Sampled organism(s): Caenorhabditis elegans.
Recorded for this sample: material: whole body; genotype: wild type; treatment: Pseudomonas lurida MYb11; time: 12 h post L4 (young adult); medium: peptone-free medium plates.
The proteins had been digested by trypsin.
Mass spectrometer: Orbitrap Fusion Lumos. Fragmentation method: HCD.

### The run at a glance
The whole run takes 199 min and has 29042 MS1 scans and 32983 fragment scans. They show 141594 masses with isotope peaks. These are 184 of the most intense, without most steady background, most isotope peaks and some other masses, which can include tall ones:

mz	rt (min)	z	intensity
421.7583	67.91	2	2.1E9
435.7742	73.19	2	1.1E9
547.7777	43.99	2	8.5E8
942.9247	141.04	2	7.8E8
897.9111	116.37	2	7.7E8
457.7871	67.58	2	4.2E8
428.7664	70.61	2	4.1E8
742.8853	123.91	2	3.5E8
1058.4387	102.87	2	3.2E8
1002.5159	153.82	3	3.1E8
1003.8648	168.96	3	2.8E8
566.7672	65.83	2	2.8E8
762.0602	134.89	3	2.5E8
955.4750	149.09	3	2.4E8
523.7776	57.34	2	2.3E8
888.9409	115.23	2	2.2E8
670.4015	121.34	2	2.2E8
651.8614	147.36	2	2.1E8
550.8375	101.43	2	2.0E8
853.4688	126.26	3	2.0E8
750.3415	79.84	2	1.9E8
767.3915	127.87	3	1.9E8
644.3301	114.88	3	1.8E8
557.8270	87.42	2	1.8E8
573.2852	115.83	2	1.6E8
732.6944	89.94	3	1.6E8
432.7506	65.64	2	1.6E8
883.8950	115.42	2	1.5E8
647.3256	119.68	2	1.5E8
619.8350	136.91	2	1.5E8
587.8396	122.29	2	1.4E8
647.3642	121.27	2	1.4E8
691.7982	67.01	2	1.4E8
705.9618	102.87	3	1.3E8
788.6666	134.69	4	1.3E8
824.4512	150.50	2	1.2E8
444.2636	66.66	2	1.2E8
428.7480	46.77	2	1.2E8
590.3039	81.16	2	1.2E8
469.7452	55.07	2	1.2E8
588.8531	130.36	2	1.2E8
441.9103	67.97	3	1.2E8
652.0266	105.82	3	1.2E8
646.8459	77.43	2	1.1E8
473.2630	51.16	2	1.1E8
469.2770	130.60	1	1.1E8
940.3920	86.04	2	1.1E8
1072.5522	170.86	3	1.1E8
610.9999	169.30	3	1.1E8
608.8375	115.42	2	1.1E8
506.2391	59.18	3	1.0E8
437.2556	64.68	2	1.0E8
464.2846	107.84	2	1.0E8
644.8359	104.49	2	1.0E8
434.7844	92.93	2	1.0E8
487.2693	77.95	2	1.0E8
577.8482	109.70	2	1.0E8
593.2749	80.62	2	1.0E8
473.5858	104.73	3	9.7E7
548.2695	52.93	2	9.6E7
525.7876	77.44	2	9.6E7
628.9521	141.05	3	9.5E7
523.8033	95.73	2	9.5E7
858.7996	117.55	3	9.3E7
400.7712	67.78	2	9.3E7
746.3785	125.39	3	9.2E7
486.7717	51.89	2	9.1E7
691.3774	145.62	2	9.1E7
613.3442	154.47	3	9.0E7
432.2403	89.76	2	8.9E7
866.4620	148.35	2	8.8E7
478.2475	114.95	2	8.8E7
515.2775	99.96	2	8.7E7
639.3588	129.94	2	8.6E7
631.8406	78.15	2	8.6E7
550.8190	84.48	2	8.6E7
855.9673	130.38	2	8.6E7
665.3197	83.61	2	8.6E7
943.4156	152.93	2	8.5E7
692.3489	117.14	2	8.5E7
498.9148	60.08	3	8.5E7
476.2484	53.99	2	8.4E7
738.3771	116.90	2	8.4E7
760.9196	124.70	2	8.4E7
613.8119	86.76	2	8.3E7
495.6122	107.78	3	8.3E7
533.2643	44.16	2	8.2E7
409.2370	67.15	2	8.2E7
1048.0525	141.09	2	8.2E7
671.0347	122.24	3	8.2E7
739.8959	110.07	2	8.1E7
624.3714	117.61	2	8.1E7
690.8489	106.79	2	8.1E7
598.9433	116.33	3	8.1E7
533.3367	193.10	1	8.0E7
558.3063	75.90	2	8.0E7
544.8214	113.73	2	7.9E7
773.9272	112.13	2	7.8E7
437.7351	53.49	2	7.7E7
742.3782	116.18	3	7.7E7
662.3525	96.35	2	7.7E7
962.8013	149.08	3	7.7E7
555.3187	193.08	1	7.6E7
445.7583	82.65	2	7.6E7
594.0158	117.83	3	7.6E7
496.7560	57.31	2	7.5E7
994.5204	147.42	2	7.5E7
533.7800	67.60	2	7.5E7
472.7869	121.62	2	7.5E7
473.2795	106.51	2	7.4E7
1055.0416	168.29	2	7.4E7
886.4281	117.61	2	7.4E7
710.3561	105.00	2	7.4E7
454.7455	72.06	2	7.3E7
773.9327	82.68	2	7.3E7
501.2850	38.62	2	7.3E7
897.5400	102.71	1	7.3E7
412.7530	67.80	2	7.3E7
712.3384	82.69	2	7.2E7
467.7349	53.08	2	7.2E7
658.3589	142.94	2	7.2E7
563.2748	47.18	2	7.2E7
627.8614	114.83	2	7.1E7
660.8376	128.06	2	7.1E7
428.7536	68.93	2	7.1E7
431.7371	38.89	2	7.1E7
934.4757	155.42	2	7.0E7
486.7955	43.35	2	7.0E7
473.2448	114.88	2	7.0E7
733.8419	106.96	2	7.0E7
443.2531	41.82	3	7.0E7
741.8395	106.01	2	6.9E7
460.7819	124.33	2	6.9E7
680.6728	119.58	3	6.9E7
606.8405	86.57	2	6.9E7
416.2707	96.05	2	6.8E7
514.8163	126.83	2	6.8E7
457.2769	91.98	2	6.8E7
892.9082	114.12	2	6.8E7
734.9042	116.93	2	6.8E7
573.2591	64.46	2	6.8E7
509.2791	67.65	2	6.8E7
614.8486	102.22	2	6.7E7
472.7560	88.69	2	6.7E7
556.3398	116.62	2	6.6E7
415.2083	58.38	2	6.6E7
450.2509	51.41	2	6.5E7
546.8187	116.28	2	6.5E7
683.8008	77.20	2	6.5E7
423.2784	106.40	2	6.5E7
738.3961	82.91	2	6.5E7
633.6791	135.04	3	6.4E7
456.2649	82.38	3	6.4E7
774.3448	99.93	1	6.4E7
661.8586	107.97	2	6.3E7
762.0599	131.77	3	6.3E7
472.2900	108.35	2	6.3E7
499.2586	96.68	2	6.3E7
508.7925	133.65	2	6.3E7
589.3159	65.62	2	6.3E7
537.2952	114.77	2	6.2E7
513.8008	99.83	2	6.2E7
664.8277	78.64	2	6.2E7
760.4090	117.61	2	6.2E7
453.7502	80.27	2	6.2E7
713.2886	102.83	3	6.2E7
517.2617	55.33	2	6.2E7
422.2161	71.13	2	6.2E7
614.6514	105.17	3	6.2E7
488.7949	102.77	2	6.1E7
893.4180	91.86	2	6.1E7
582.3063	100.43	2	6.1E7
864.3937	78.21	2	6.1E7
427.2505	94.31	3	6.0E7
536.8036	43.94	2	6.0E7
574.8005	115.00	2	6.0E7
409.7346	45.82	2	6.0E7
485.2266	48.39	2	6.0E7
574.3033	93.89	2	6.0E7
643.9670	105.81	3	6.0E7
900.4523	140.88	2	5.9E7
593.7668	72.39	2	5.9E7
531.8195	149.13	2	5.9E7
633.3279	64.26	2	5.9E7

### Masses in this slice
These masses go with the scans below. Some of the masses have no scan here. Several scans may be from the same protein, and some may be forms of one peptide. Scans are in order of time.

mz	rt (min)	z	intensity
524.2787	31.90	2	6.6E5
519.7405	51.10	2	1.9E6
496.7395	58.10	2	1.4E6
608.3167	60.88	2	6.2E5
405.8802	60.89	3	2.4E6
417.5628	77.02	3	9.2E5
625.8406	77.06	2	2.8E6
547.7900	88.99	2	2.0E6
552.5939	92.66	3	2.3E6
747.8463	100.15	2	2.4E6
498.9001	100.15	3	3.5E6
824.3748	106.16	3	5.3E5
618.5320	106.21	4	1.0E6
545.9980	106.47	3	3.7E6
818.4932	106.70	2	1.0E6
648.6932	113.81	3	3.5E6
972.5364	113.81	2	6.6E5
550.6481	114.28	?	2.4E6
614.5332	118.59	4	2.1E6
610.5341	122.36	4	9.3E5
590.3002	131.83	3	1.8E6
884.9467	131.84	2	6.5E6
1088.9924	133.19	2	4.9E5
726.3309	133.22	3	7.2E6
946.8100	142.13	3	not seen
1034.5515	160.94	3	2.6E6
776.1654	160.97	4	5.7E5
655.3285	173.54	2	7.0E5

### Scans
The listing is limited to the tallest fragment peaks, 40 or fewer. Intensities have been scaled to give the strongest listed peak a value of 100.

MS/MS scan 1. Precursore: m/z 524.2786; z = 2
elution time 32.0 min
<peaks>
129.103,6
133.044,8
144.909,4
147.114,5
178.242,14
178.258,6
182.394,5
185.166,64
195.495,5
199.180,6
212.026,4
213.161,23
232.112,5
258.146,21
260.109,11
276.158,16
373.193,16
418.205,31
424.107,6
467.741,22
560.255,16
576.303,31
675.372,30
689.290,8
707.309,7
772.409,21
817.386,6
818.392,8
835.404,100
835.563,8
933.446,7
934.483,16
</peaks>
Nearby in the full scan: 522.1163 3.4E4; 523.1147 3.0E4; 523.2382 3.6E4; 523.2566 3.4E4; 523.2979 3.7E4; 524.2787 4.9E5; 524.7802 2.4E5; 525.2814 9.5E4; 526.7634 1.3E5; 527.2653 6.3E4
Fragment ions: 147.114 y1 +K | 276.158 y2 +E | 576.303 y5 +GKD | 675.372 y6 +V | 835.404 y7 +C[Carbamidomethyl] | 418.205 y7++ | 467.741 y8++ +V | 213.161 b2 +LV | 373.193 b3 +C[Carbamidomethyl] | 772.409 b7 | 129.103 y1-H2O | 258.146 y2-H2O | 817.386 y7-H2O | 185.166 a2 | 232.112 int VC[Carbamidomethyl]-CO | 260.109 int VC[Carbamidomethyl] | 133.044 imm(C(cam))
Potential peptides:
  LVC[Carbamidomethyl]VGKDEK, probability 0.99

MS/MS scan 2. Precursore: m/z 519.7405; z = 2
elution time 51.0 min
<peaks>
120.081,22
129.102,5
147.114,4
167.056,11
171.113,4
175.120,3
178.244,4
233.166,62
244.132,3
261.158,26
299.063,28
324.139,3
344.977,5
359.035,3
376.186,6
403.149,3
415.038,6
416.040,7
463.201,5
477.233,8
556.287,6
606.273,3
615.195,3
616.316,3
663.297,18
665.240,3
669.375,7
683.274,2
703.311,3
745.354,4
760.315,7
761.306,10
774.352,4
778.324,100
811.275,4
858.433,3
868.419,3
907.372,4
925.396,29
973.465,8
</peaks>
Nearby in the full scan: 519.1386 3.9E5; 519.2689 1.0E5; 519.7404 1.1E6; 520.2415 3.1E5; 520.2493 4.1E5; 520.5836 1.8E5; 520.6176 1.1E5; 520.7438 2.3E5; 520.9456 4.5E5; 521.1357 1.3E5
Fragment ions: 147.114 y1 +K | 477.233 y4 +TDN | 606.273 y5 +E | 925.396 y8 +FN[Deamidated]G | 463.201 y8++ | 261.158 b2 +LF | 376.186 b3 +N[Deamidated] | 663.297 b6 +GET | 778.324 b7 +D | 129.102 y1-H2O | 244.132 y2-NH3 | 907.372 y8-H2O | 760.315 b7-H2O | 761.306 b7-NH3 | 233.166 a2 | 403.149 int N[Deamidated]GET | 120.081 imm(F)
Potential peptides:
  LFN[Deamidated]GETDNK, probability 0.99

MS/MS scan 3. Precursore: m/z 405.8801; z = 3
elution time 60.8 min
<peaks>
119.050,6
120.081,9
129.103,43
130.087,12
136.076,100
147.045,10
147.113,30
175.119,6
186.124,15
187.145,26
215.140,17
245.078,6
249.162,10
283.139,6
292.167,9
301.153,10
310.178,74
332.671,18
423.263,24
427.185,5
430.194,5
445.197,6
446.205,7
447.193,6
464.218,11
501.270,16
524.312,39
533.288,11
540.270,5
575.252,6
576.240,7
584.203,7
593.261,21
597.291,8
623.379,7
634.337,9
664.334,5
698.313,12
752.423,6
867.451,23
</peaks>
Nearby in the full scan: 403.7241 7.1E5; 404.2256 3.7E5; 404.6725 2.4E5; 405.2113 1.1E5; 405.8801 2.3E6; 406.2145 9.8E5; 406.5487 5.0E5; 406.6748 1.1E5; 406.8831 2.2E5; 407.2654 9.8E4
Fragment ions: 147.113 y1 +K | 310.178 y2 +Y | 423.263 y3 +L | 524.312 y4 +T | 623.379 y5 +V | 752.423 y6 +E | 867.451 y7 +D | 464.218 b4 | 593.261 b5 +E | 129.103 y1-H2O | 130.087 y1-NH3 | 292.167 y2-H2O | 446.205 b4-H2O | 447.193 b4-NH3 | 575.252 b5-H2O | 186.124 int GK | 187.145 int TL-CO | 215.140 int TL | 245.078 int DE | 301.153 int GKD | 430.194 int GKDE | 445.197 int DEVT | 136.076 imm(Y)
Potential peptides:
  YGKDEVTLYK, probability 0.99

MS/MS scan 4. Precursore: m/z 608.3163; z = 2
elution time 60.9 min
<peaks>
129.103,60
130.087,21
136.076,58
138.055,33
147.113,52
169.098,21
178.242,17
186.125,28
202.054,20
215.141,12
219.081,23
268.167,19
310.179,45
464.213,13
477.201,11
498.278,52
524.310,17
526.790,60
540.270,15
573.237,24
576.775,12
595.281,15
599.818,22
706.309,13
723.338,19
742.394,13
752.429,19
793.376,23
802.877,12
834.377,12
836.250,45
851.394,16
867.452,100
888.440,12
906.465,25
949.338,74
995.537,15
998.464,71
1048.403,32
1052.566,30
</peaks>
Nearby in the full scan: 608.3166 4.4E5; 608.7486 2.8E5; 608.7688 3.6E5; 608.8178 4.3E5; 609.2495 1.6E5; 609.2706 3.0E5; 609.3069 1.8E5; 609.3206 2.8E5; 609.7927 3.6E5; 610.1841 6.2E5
Same neutral mass as scan 3, in a different charge state and at about the same time. Shared peaks include scan 3's b4, y1, y2, y4, y6 and y7.
Fragment ions: 147.113 y1 +K | 310.179 y2 +Y | 524.310 y4 +TL | 752.429 y6 +EV | 867.452 y7 +D | 995.537 y8 +K | 498.278 y8++ | 1052.566 y9 +G | 526.790 y9++ | 464.213 b4 | 793.376 b7 +EVT | 906.465 b8 +L | 129.103 y1-H2O | 130.087 y1-NH3 | 888.440 b8-H2O | 186.125 int GK | 215.141 int TL | 136.076 imm(Y)
Potential peptides:
  YGKDEVTLYK, probability 0.99

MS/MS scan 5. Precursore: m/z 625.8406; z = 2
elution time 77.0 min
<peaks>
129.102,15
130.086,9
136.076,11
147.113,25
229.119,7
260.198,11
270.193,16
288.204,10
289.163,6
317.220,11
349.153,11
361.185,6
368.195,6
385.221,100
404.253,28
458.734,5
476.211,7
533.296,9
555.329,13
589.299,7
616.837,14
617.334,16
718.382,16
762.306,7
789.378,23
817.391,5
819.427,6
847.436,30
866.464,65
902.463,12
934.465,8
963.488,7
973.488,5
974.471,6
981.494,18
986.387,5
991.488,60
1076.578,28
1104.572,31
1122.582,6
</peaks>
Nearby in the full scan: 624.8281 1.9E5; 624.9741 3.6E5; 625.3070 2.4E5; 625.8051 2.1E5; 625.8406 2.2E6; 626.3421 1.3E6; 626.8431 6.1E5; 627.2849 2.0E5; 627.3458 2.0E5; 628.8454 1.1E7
Fragment ions: 147.113 y1 +K | 260.198 y2 +L | 317.220 y3 +G | 404.253 y4 +S | 533.296 y5 +E | 866.464 y8 +GLY | 981.494 y9 +N[Deamidated] | 270.193 b2 +RL | 385.221 b3 +N[Deamidated] | 555.329 b5 +GL | 847.436 b7 +YE | 934.465 b8 +S | 991.488 b9 +G | 1104.572 b10 +L | 129.102 y1-H2O | 130.086 y1-NH3 | 963.488 y9-H2O | 368.195 b3-NH3 | 458.734 b8-H2O++ | 974.471 b9-NH3 | 1076.578 a10 | 616.837 prec-H2O++ | 617.334 prec-NH3++ | 229.119 int LN[Deamidated] | 136.076 imm(Y)
Potential peptides:
  RLN[Deamidated]GLYESGLK, probability 0.99

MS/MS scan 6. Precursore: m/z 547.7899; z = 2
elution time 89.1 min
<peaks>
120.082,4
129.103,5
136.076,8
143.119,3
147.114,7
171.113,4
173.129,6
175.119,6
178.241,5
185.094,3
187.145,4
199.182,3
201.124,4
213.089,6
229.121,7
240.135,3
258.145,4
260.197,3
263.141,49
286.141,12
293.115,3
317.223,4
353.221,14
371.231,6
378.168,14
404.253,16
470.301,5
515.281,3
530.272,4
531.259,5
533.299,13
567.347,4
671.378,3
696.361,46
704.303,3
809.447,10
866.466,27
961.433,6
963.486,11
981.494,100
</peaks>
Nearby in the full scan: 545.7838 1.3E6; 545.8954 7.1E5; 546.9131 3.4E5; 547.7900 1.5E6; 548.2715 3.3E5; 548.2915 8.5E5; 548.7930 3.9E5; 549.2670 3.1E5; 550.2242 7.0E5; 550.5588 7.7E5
Relative to scan 5, this peptide measures about 156.10 Da lighter. Shared peaks include that scan's y1, y2, y3, y4, y5, y8 and y9. Moved by the same mass: scan 5's b3 to 229.121 (b2 here).
Fragment ions: 147.114 y1 +K | 260.197 y2 +L | 317.223 y3 +G | 404.253 y4 +S | 533.299 y5 +E | 696.361 y6 +Y | 809.447 y7 +L | 866.466 y8 +G | 981.494 y9 +N[Deamidated] | 229.121 b2 +LN[Deamidated] | 286.141 b3 +G | 129.103 y1-H2O | 515.281 y5-H2O | 963.486 y9-H2O | 201.124 a2 | 258.145 a3 | 143.119 int GL-CO | 171.113 int GL | 293.115 int YE | 136.076 imm(Y)
Potential peptides:
  LN[Deamidated]GLYESGLK, probability 0.99

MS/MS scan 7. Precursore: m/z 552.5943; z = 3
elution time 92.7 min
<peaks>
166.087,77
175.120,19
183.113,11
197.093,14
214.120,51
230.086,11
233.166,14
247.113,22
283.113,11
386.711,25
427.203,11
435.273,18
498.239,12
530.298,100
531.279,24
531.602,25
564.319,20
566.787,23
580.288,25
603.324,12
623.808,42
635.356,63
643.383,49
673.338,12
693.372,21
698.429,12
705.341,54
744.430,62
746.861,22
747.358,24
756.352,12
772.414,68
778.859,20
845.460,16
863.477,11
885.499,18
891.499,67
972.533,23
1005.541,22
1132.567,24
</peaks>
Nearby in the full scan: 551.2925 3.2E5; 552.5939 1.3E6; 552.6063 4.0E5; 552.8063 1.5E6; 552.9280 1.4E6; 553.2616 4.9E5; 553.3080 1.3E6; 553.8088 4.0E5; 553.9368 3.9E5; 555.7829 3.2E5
Fragment ions: 175.120 y1 +R | 435.273 y3 +FI | 564.319 y4 +E | 635.356 y5 +A | 772.414 y6 +H | 386.711 y6++ | 885.499 y7 +L | 972.533 y8 +S | 1132.567 y9 +C[Carbamidomethyl] | 566.787 y9++ | 623.808 y10++ +N | 705.341 y11++ +Y | 778.859 y12++ +M[Oxidation] | 247.113 b2 +VM[Oxidation] | 746.861 y12-CH4SO++ | 183.113 b2-CH4SO | 747.358 y12-CH4SO++ isotope
Potential peptides:
  VM[Oxidation]YNC[Carbamidomethyl]SLHAEFIR, probability 0.99
Probable co-eluting peptide: VNFTLPTGQK [z=2] - 214.120 b2 | 530.298 y5 | 643.383 y6 | 744.430 y7 | 891.499 y8 | 1005.541 y9

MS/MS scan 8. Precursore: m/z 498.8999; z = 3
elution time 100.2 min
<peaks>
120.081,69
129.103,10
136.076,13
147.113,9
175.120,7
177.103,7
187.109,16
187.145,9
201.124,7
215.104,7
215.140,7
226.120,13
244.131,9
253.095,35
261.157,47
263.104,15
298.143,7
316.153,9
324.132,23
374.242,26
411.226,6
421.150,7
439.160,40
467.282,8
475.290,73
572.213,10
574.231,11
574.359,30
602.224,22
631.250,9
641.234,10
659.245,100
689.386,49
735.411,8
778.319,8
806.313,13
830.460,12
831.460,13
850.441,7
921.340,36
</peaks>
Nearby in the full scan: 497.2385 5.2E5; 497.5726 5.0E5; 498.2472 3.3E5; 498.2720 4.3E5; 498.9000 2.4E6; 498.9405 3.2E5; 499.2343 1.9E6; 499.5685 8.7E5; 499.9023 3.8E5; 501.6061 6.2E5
Fragment ions: 147.113 y1 +K | 261.157 y2 +N | 374.242 y3 +L | 475.290 y4 +T | 574.359 y5 +V | 689.386 y6 +D | 253.095 b2 +DH | 324.132 b3 +A | 439.160 b4 +D | 602.224 b5 +Y | 659.245 b6 +G | 806.313 b7 +F | 921.340 b8 +D | 129.103 y1-H2O | 244.131 y2-NH3 | 421.150 b4-H2O | 641.234 b6-H2O | 574.231 a5 | 631.250 a6 | 778.319 a7 | 187.109 int DV-CO | 187.145 int TL-CO | 201.124 int VT | 215.104 int DV | 215.140 int TL | 263.104 int FD | 298.143 int DVT-H2O | 316.153 int DVT | 120.081 imm(F) | 136.076 imm(Y)
Potential peptides:
  DHADYGFDVTLNK, probability 0.99

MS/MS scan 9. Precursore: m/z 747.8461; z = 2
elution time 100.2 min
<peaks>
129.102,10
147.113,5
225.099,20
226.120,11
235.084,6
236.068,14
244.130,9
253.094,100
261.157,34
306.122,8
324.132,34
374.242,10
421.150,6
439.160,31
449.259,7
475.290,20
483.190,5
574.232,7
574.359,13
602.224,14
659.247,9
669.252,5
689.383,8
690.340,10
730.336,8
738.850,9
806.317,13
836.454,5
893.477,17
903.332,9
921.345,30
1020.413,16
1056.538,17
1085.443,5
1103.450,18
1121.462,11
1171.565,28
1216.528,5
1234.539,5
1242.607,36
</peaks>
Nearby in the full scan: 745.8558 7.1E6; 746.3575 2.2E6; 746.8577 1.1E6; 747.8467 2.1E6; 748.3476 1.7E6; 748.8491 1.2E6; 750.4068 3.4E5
The same neutral mass as scan 8, in a different charge state and at about the same time. Recurring here: that scan's b7, b8, y1, y2, y3, y4, y5 and y6.
Fragment ions: 147.113 y1 +K | 261.157 y2 +N | 374.242 y3 +L | 475.290 y4 +T | 574.359 y5 +V | 689.383 y6 +D | 836.454 y7 +F | 893.477 y8 +G | 1056.538 y9 +Y | 1171.565 y10 +D | 1242.607 y11 +A | 690.340 y12++ +H | 253.094 b2 +DH | 324.132 b3 +A | 439.160 b4 +D | 602.224 b5 +Y | 659.247 b6 +G | 806.317 b7 +F | 921.345 b8 +D | 1020.413 b9 +V | 1121.462 b10 +T | 1234.539 b11 +L | 129.102 y1-H2O | 244.130 y2-NH3 | 235.084 b2-H2O | 306.122 b3-H2O | 421.150 b4-H2O | 903.332 b8-H2O | 1103.450 b10-H2O | 1216.528 b11-H2O | 225.099 a2 | 574.232 a5 | 738.850 prec-H2O++ | 483.190 int DYGF
Potential peptides:
  DHADYGFDVTLNK, probability 0.99

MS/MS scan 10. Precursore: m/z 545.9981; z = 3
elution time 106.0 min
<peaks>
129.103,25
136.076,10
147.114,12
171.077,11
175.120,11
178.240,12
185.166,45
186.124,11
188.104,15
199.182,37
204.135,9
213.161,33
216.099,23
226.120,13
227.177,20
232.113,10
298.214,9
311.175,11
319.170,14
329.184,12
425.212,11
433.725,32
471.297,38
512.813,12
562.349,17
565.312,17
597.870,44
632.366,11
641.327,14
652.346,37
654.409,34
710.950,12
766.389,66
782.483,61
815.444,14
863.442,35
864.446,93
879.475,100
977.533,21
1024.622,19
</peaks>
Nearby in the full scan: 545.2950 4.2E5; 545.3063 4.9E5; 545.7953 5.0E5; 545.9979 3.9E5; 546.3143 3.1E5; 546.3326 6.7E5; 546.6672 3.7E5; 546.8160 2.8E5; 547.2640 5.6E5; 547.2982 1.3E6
Fragment ions: 147.114 y1 +K | 471.297 y4 +PNI | 782.483 y7 +PTI | 1024.622 y10 +GGK | 512.813 y10++ | 562.349 y11++ +V | 597.870 y12++ +A | 654.409 y13++ +I | 710.950 y14++ +L | 216.099 b2 +NT | 329.184 b3 +L | 129.103 y1-H2O | 311.175 b3-H2O | 188.104 a2 | 298.214 int LIA
Potential peptides:
  NTLIAVGGKPTIPNIK, probability 0.99

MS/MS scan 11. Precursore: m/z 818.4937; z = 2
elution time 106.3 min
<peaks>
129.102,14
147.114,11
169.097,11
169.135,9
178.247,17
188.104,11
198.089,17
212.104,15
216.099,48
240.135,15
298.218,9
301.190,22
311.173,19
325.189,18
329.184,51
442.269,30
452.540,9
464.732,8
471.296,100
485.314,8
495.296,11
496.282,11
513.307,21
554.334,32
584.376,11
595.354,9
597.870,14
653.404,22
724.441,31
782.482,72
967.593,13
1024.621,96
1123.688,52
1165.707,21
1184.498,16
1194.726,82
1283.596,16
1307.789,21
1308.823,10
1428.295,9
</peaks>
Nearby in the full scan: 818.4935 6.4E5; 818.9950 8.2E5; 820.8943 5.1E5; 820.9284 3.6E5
Same neutral mass as scan 10, in a different charge state and at about the same time. Shared peaks include that scan's b2, b3, y1, y4, y7, y10 and y12++.
Fragment ions: 147.114 y1 +K | 471.296 y4 +PNI | 584.376 y5 +I | 782.482 y7 +PT | 967.593 y9 +GK | 1024.621 y10 +G | 1123.688 y11 +V | 1194.726 y12 +A | 597.870 y12++ | 216.099 b2 +NT | 329.184 b3 +L | 442.269 b4 +I | 513.307 b5 +A | 1165.707 b12 | 129.102 y1-H2O | 198.089 b2-H2O | 311.173 b3-H2O | 495.296 b5-H2O | 496.282 b5-NH3 | 595.354 b6-NH3 | 188.104 a2 | 301.190 a3 | 485.314 a5 | 212.104 int PN | 325.189 int IPN
Potential peptides:
  NTLIAVGGKPTIPNIK, probability 0.99

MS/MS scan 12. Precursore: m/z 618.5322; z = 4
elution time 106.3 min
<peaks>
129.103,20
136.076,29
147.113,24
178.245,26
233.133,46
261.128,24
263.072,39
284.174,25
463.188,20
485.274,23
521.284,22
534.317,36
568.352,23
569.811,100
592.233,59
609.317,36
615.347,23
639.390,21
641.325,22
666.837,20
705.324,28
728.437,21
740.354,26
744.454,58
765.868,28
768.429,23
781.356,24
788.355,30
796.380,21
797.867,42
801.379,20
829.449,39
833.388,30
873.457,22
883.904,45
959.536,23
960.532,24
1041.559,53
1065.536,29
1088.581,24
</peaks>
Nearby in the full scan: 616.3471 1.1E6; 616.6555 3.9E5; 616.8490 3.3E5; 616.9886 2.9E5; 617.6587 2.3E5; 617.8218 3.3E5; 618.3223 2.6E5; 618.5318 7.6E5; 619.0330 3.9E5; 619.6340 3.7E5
Fragment ions: 147.113 y1 +K | 284.174 y2 +H | 534.317 y4 +HL | 744.454 y6 +PL | 959.536 y8 +TN | 1088.581 y9 +E | 609.317 y10++ +E | 666.837 y11++ +D | 740.354 y12++ +M[Oxidation] | 797.867 y13++ +D | 833.388 y14++ +A | 883.904 y15++ +T | 261.128 b2 +M[Oxidation]L | 463.188 b4 +SD | 592.233 b5 +E | 705.324 b6 +L | 129.103 y1-H2O | 765.868 y13-CH4SO++ | 788.355 b7-H2O | 233.133 a2 | 263.072 int DM[Oxidation] | 960.532 y8 isotope
Potential peptides:
  M[Oxidation]LSDELTADM[Oxidation]DEETNPLHLHK, probability 0.99

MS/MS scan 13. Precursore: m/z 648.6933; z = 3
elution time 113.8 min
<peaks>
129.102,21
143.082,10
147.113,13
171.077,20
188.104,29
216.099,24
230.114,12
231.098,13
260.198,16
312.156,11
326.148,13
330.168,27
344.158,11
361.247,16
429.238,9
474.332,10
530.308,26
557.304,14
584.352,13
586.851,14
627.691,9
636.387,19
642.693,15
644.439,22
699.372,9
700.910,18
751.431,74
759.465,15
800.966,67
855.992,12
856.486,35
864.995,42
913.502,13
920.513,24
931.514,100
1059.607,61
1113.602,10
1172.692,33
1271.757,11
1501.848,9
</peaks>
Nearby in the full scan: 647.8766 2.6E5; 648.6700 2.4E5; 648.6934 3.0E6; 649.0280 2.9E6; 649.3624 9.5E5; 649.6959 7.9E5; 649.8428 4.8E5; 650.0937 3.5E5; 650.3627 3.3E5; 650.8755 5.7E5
Fragment ions: 147.113 y1 +K | 260.198 y2 +I | 361.247 y3 +T | 474.332 y4 +L | 644.439 y6 +GL | 759.465 y7 +D | 931.514 y9 +GD | 1059.607 y10 +K | 530.308 y10++ | 1172.692 y11 +I | 586.851 y11++ | 1271.757 y12 +V | 636.387 y12++ | 700.910 y13++ +E | 1501.848 y14 +T | 751.431 y14++ | 800.966 y15++ +V | 864.995 y16++ +Q | 216.099 b2 +NT | 344.158 b3 +Q | 129.102 y1-H2O | 856.486 y8-H2O | 429.238 y8-NH3++ | 913.502 y9-H2O | 855.992 y16-H2O++ | 326.148 b3-H2O | 188.104 a2 | 642.693 prec-H2O+++ | 230.114 int TQ | 231.098 int TE | 312.156 int VTE-H2O | 330.168 int VTE
Potential peptides:
  NTQVTEVIKGDDGLLTIK, probability 0.99

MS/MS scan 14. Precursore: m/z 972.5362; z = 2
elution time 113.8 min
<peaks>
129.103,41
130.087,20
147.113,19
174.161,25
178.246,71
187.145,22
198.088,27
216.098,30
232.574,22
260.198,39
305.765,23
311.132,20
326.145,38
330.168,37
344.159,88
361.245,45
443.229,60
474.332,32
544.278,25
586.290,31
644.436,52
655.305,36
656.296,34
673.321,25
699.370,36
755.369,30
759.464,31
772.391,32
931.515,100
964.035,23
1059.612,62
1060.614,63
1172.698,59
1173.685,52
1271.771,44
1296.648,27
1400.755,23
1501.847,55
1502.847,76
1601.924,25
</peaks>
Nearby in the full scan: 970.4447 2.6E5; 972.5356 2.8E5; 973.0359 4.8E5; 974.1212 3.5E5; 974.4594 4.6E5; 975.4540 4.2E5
The same neutral mass as scan 13, in a different charge state and at about the same time. Recurring here: that scan's y4, y6, y7, y9, y10, y11, y12 and y14.
Fragment ions: 147.113 y1 +K | 260.198 y2 +I | 361.245 y3 +T | 474.332 y4 +L | 644.436 y6 +GL | 759.464 y7 +D | 931.515 y9 +GD | 1059.612 y10 +K | 1172.698 y11 +I | 1271.771 y12 +V | 1501.847 y14 +TE | 216.098 b2 +NT | 344.159 b3 +Q | 443.229 b4 +V | 544.278 b5 +T | 673.321 b6 +E | 772.391 b7 +V | 129.103 y1-H2O | 130.087 y1-NH3 | 198.088 b2-H2O | 326.145 b3-H2O | 655.305 b6-H2O | 656.296 b6-NH3 | 755.369 b7-NH3 | 964.035 prec-NH3++ | 330.168 int VTE | 1060.614 y10 isotope | 1502.847 y14 isotope
Potential peptides:
  NTQVTEVIKGDDGLLTIK, probability 0.99

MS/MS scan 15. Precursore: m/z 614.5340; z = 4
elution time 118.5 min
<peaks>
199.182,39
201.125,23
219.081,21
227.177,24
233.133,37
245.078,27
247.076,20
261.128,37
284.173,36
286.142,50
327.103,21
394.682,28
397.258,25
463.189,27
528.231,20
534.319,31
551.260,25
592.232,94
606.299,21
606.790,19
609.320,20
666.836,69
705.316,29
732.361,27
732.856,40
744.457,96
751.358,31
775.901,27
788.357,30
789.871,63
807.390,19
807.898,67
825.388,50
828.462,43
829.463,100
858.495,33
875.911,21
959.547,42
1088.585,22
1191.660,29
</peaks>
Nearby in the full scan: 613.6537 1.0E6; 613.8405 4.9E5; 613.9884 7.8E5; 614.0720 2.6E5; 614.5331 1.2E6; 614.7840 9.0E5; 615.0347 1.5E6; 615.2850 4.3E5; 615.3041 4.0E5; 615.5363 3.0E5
Against scan 12, the neutral mass is about 15.99 Da lighter. Recurring here: scan 12's b6, y2, y4, y6, y8, y9, y10++ and y11++. Shifted by that mass, divided by the ion's charge: scan 12's y12++ to 732.361, y13++ to 789.871, y14++ to 825.388, y15++ to 875.911.
Fragment ions: 284.173 y2 +HK | 397.258 y3 +L | 534.319 y4 +H | 744.457 y6 +PL | 858.495 y7 +N | 959.547 y8 +T | 1088.585 y9 +E | 609.320 y10++ +E | 666.836 y11++ +D | 732.361 y12++ +M | 789.871 y13++ +D | 825.388 y14++ +A | 875.911 y15++ +T | 261.128 b2 +M[Oxidation]L | 463.189 b4 +SD | 592.232 b5 +E | 705.316 b6 +L | 528.231 b5-CH4SO | 788.357 b7-H2O | 233.133 a2 | 201.125 int LS | 219.081 int DM-CO | 245.078 int DE | 247.076 int DM | 732.856 y12++ isotope
Potential peptides:
  M[Oxidation]LSDELTADMDEETNPLHLHK, probability 0.99

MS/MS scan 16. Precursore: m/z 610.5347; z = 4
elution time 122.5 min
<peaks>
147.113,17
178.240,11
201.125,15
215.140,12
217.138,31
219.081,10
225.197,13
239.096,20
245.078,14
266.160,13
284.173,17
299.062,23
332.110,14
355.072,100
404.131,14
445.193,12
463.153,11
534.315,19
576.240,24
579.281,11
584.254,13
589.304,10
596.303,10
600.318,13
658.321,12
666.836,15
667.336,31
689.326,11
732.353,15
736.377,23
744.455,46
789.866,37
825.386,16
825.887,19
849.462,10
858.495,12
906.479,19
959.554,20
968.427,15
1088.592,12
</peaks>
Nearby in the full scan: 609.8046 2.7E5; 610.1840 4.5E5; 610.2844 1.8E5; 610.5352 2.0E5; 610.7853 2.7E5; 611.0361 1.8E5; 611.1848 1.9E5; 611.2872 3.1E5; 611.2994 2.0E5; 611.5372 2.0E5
Compared with scan 15, the neutral mass is about 16.00 Da lighter. The peaks in common include scan 15's y6, y7, y8, y9, y11++, y12++, y13++ and y14++. Shifted by that mass: scan 15's b5 to 576.240, b6 to 689.326.
Fragment ions: 147.113 y1 +K | 284.173 y2 +H | 534.315 y4 +HL | 744.455 y6 +PL | 858.495 y7 +N | 959.554 y8 +T | 1088.592 y9 +E | 666.836 y11++ +DE | 732.353 y12++ +M | 789.866 y13++ +D | 825.386 y14++ +A | 576.240 b5 | 689.326 b6 +L | 266.160 y2-H2O | 600.318 y10-H2O++ | 658.321 y11-NH3++ | 217.138 a2 | 201.125 int LS | 215.140 int LT | 245.078 int DE | 332.110 int SDE | 445.193 int LSDE | 825.887 y14++ isotope
Potential peptides:
  MLSDELTADMDEETNPLHLHK, probability 0.99

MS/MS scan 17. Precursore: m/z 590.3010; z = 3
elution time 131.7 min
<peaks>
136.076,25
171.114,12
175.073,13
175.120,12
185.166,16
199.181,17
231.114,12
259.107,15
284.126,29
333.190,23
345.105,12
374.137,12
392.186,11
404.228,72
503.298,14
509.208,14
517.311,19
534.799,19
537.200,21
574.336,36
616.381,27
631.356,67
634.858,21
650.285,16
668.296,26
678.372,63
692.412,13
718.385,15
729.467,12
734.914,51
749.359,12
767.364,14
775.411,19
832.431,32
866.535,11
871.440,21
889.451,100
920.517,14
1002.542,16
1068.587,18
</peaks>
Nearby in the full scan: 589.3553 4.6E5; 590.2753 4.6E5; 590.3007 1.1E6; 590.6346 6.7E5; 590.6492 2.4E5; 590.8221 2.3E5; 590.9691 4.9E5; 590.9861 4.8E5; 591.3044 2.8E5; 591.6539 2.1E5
Fragment ions: 175.120 y1 +R | 333.190 y3 +SA | 404.228 y4 +A | 517.311 y5 +I | 574.336 y6 +G | 631.356 y7 +G | 718.385 y8 +S | 775.411 y9 +G | 832.431 y10 +G | 889.451 y11 +G | 1002.542 y12 +I | 668.296 b5 | 767.364 b6 +V | 871.440 y11-H2O | 259.107 b2-H2O | 374.137 b3-H2O | 537.200 b4-H2O | 650.285 b5-H2O | 749.359 b6-H2O | 171.114 int IG | 392.186 int DYL | 136.076 imm(Y)
Potential peptides:
  EFDYLVIGGGSGGIASAR, probability 0.99
Probable co-eluting peptide: DSVISSISDHILIQSR [z=3] - 503.298 y4 | 616.381 y5 | 729.467 y6 | 1068.587 y9

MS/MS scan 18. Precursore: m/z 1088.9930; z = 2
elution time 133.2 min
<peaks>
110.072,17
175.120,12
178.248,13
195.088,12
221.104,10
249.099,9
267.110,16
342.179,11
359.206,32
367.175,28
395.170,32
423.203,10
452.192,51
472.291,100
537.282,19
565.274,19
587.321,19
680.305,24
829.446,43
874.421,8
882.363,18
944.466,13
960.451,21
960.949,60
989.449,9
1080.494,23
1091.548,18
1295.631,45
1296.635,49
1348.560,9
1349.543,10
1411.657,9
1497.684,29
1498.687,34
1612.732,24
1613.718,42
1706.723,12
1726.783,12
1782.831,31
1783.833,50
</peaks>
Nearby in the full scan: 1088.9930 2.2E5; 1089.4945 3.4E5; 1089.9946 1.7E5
Fragment ions: 175.120 y1 +R | 359.206 y3 +PS | 472.291 y4 +L | 587.321 y5 +D | 829.446 y7 +LE | 944.466 y8 +D | 1091.548 y9 +F | 1295.631 y11 +GF | 1497.684 y13 +SD | 1612.732 y14 +D | 1782.831 y16 +GI | 960.451 y17++ +H | 395.170 b4 | 452.192 b5 +G | 565.274 b6 +I | 680.305 b7 +D | 882.363 b9 +SD | 1348.560 b13 | 342.179 y3-NH3 | 367.175 a4 | 537.282 a6 | 1080.494 prec-NH3++ | 195.088 int HG | 249.099 int EH-H2O | 267.110 int EH | 423.203 int HGID | 110.072 imm(H) | 1296.635 y11 isotope | 1498.687 y13 isotope | 1783.833 y16 isotope
Potential peptides:
  GAEHGIDSDGFFDLEDLPSR, probability 0.99

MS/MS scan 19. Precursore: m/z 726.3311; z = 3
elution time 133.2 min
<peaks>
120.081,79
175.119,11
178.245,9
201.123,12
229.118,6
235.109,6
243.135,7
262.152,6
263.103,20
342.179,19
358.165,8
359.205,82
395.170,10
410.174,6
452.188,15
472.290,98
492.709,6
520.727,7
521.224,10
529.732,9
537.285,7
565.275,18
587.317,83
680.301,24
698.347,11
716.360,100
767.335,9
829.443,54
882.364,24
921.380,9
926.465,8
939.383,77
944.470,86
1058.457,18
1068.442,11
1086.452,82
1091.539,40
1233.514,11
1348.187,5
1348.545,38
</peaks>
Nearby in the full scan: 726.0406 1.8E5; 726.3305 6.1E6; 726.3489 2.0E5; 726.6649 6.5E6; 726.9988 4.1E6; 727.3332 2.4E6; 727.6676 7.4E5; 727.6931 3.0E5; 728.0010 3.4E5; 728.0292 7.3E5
Same neutral mass as scan 18, at another charge and at about the same time. Recurring here: scan 18's b13, y1, y3, y4, y5, y7, y8 and y9.
Fragment ions: 175.119 y1 +R | 262.152 y2 +S | 359.205 y3 +P | 472.290 y4 +L | 587.317 y5 +D | 716.360 y6 +E | 829.443 y7 +L | 944.470 y8 +D | 1091.539 y9 +F | 395.170 b4 | 452.188 b5 +G | 565.275 b6 +I | 680.301 b7 +D | 767.335 b8 +S | 882.364 b9 +D | 939.383 b10 +G | 1086.452 b11 +F | 1233.514 b12 +F | 1348.545 b13 +D | 342.179 y3-NH3 | 698.347 y6-H2O | 926.465 y8-H2O | 921.380 b10-H2O | 1068.442 b11-H2O | 1058.457 a11 | 201.123 int ID-CO | 229.118 int ID | 235.109 int FD-CO | 243.135 int LE | 263.103 int FD | 358.165 int DLE | 410.174 int FFD | 120.081 imm(F)
Potential peptides:
  GAEHGIDSDGFFDLEDLPSR, probability 0.99

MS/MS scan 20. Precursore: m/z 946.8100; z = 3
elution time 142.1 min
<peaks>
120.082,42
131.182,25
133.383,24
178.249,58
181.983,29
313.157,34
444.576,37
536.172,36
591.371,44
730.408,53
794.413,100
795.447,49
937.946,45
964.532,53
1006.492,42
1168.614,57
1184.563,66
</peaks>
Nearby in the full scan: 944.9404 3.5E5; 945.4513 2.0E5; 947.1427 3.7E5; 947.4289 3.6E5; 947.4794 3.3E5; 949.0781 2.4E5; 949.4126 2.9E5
Fragment ions: 794.413 y8 | 964.532 y10 +AV | 1168.614 y12 +GF | 591.371 b6 | 795.447 b8 +FG | 937.946 b18++ | 120.082 imm(F)
Potential peptides:
  VVGVHVFGVGSDEM[Oxidation]LQGFAVAVTM[Oxidation]GATK, probability 0.60
  none of these, probability 0.40

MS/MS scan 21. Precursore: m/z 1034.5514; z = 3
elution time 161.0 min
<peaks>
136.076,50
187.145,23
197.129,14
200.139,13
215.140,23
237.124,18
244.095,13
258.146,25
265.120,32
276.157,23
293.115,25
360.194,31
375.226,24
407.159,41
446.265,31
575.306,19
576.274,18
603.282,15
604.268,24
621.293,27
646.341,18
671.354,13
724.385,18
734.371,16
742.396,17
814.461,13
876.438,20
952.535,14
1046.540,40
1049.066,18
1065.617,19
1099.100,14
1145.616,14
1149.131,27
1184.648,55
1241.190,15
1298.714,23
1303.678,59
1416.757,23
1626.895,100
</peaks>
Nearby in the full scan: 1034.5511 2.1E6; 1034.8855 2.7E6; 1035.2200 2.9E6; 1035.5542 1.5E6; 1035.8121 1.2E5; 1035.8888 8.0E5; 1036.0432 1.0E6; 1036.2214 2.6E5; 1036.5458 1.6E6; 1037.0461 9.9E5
Fragment ions: 276.157 y2 +EK | 375.226 y3 +V | 446.265 y4 +A | 575.306 y5 +E | 646.341 y6 +A | 876.438 y8 +TE | 1046.540 y10 +GL | 1145.616 y11 +V | 1303.678 y13 +GT | 1416.757 y14 +I | 1626.895 y16 +PL | 1049.066 y20++ | 1149.131 y22++ +TV | 1184.648 y23++ +A | 1241.190 y24++ +I | 215.140 b2 +LT | 621.293 b5 +YEN | 734.371 b6 +I | 258.146 y2-H2O | 197.129 b2-H2O | 360.194 b3-H2O | 603.282 b5-H2O | 604.268 b5-NH3 | 187.145 a2 | 237.124 int TY-CO | 244.095 int EN | 265.120 int TY | 293.115 int YE | 407.159 int YEN | 136.076 imm(Y)
Potential peptides:
  LTYENIATVVFSHPLIGTVGLTEAEAVEK, probability 0.99

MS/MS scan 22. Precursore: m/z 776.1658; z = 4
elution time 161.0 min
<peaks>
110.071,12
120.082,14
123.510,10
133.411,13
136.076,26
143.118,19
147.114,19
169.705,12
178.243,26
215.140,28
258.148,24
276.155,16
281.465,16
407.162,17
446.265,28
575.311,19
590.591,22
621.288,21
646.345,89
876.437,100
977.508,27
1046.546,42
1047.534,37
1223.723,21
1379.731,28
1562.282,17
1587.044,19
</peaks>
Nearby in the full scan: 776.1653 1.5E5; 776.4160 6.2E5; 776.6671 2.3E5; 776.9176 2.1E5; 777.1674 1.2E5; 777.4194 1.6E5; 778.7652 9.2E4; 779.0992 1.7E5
Same neutral mass as scan 21, in a different charge state and at about the same time. Recurring here: scan 21's b2, b5, y2, y4, y5, y6, y8 and y10.
Fragment ions: 147.114 y1 +K | 276.155 y2 +E | 446.265 y4 +AV | 575.311 y5 +E | 646.345 y6 +A | 876.437 y8 +TE | 1046.546 y10 +GL | 215.140 b2 +LT | 621.288 b5 +YEN | 258.148 y2-H2O | 407.162 int YEN | 110.071 imm(H) | 120.082 imm(F) | 136.076 imm(Y)
Potential peptides:
  LTYENIATVVFSHPLIGTVGLTEAEAVEK, probability 0.90

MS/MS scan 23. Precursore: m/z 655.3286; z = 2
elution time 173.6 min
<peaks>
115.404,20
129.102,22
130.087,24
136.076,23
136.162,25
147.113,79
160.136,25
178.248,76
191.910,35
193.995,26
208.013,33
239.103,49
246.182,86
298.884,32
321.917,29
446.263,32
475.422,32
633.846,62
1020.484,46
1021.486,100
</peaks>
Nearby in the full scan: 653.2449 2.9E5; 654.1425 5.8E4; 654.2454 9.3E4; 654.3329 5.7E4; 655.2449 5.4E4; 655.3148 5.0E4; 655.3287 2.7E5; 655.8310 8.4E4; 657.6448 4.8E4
Fragment ions: -
Potential peptides: unidentified

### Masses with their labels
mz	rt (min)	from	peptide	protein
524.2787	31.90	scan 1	LVC[Carbamidomethyl]VGKDEK	gsr-1
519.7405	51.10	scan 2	LFN[Deamidated]GETDNK	gsr-1
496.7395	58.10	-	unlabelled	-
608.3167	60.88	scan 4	YGKDEVTLYK	gsr-1
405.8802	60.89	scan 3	YGKDEVTLYK	gsr-1
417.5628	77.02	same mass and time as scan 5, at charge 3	RLN[Deamidated]GLYESGLK	gsr-1
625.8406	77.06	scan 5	RLN[Deamidated]GLYESGLK	gsr-1
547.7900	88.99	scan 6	LN[Deamidated]GLYESGLK	gsr-1
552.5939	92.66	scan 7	VM[Oxidation]YNC[Carbamidomethyl]SLHAEFIR	gsr-1
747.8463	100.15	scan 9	DHADYGFDVTLNK	gsr-1
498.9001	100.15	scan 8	DHADYGFDVTLNK	gsr-1
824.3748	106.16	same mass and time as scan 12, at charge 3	M[Oxidation]LSDELTADM[Oxidation]DEETNPLHLHK	gsr-1
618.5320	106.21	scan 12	M[Oxidation]LSDELTADM[Oxidation]DEETNPLHLHK	gsr-1
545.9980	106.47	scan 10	NTLIAVGGKPTIPNIK	gsr-1
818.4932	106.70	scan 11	NTLIAVGGKPTIPNIK	gsr-1
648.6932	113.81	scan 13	NTQVTEVIKGDDGLLTIK	gsr-1
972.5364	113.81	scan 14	NTQVTEVIKGDDGLLTIK	gsr-1
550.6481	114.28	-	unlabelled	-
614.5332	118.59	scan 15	M[Oxidation]LSDELTADMDEETNPLHLHK	gsr-1
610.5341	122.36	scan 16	MLSDELTADMDEETNPLHLHK	gsr-1
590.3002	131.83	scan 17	EFDYLVIGGGSGGIASAR	gsr-1
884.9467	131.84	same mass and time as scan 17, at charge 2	EFDYLVIGGGSGGIASAR	gsr-1
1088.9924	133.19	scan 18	GAEHGIDSDGFFDLEDLPSR	gsr-1
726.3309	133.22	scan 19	GAEHGIDSDGFFDLEDLPSR	gsr-1
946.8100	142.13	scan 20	VVGVHVFGVGSDEM[Oxidation]LQGFAVAVTM[Oxidation]GATK (uncertain)	gsr-1, if the peptide is right
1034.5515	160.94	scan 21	LTYENIATVVFSHPLIGTVGLTEAEAVEK	gsr-1
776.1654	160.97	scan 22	LTYENIATVVFSHPLIGTVGLTEAEAVEK	gsr-1
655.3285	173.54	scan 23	unlabelled	-

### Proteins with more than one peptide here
- Scans 1, 2, 3, 4, 5, 6, 7, 8, 9, 10, 11, 12, 13, 14, 15, 16, 17, 18, 19, 21 and 22: 13 peptides of Glutathione reductase, mitochondrial (gsr-1, Q93379). These scans cover residues 20-37, 68-93, 109-119, 149-184, 224-262, 342-389 and 410-418 of its 473 residues. Scan 20 may belong here too.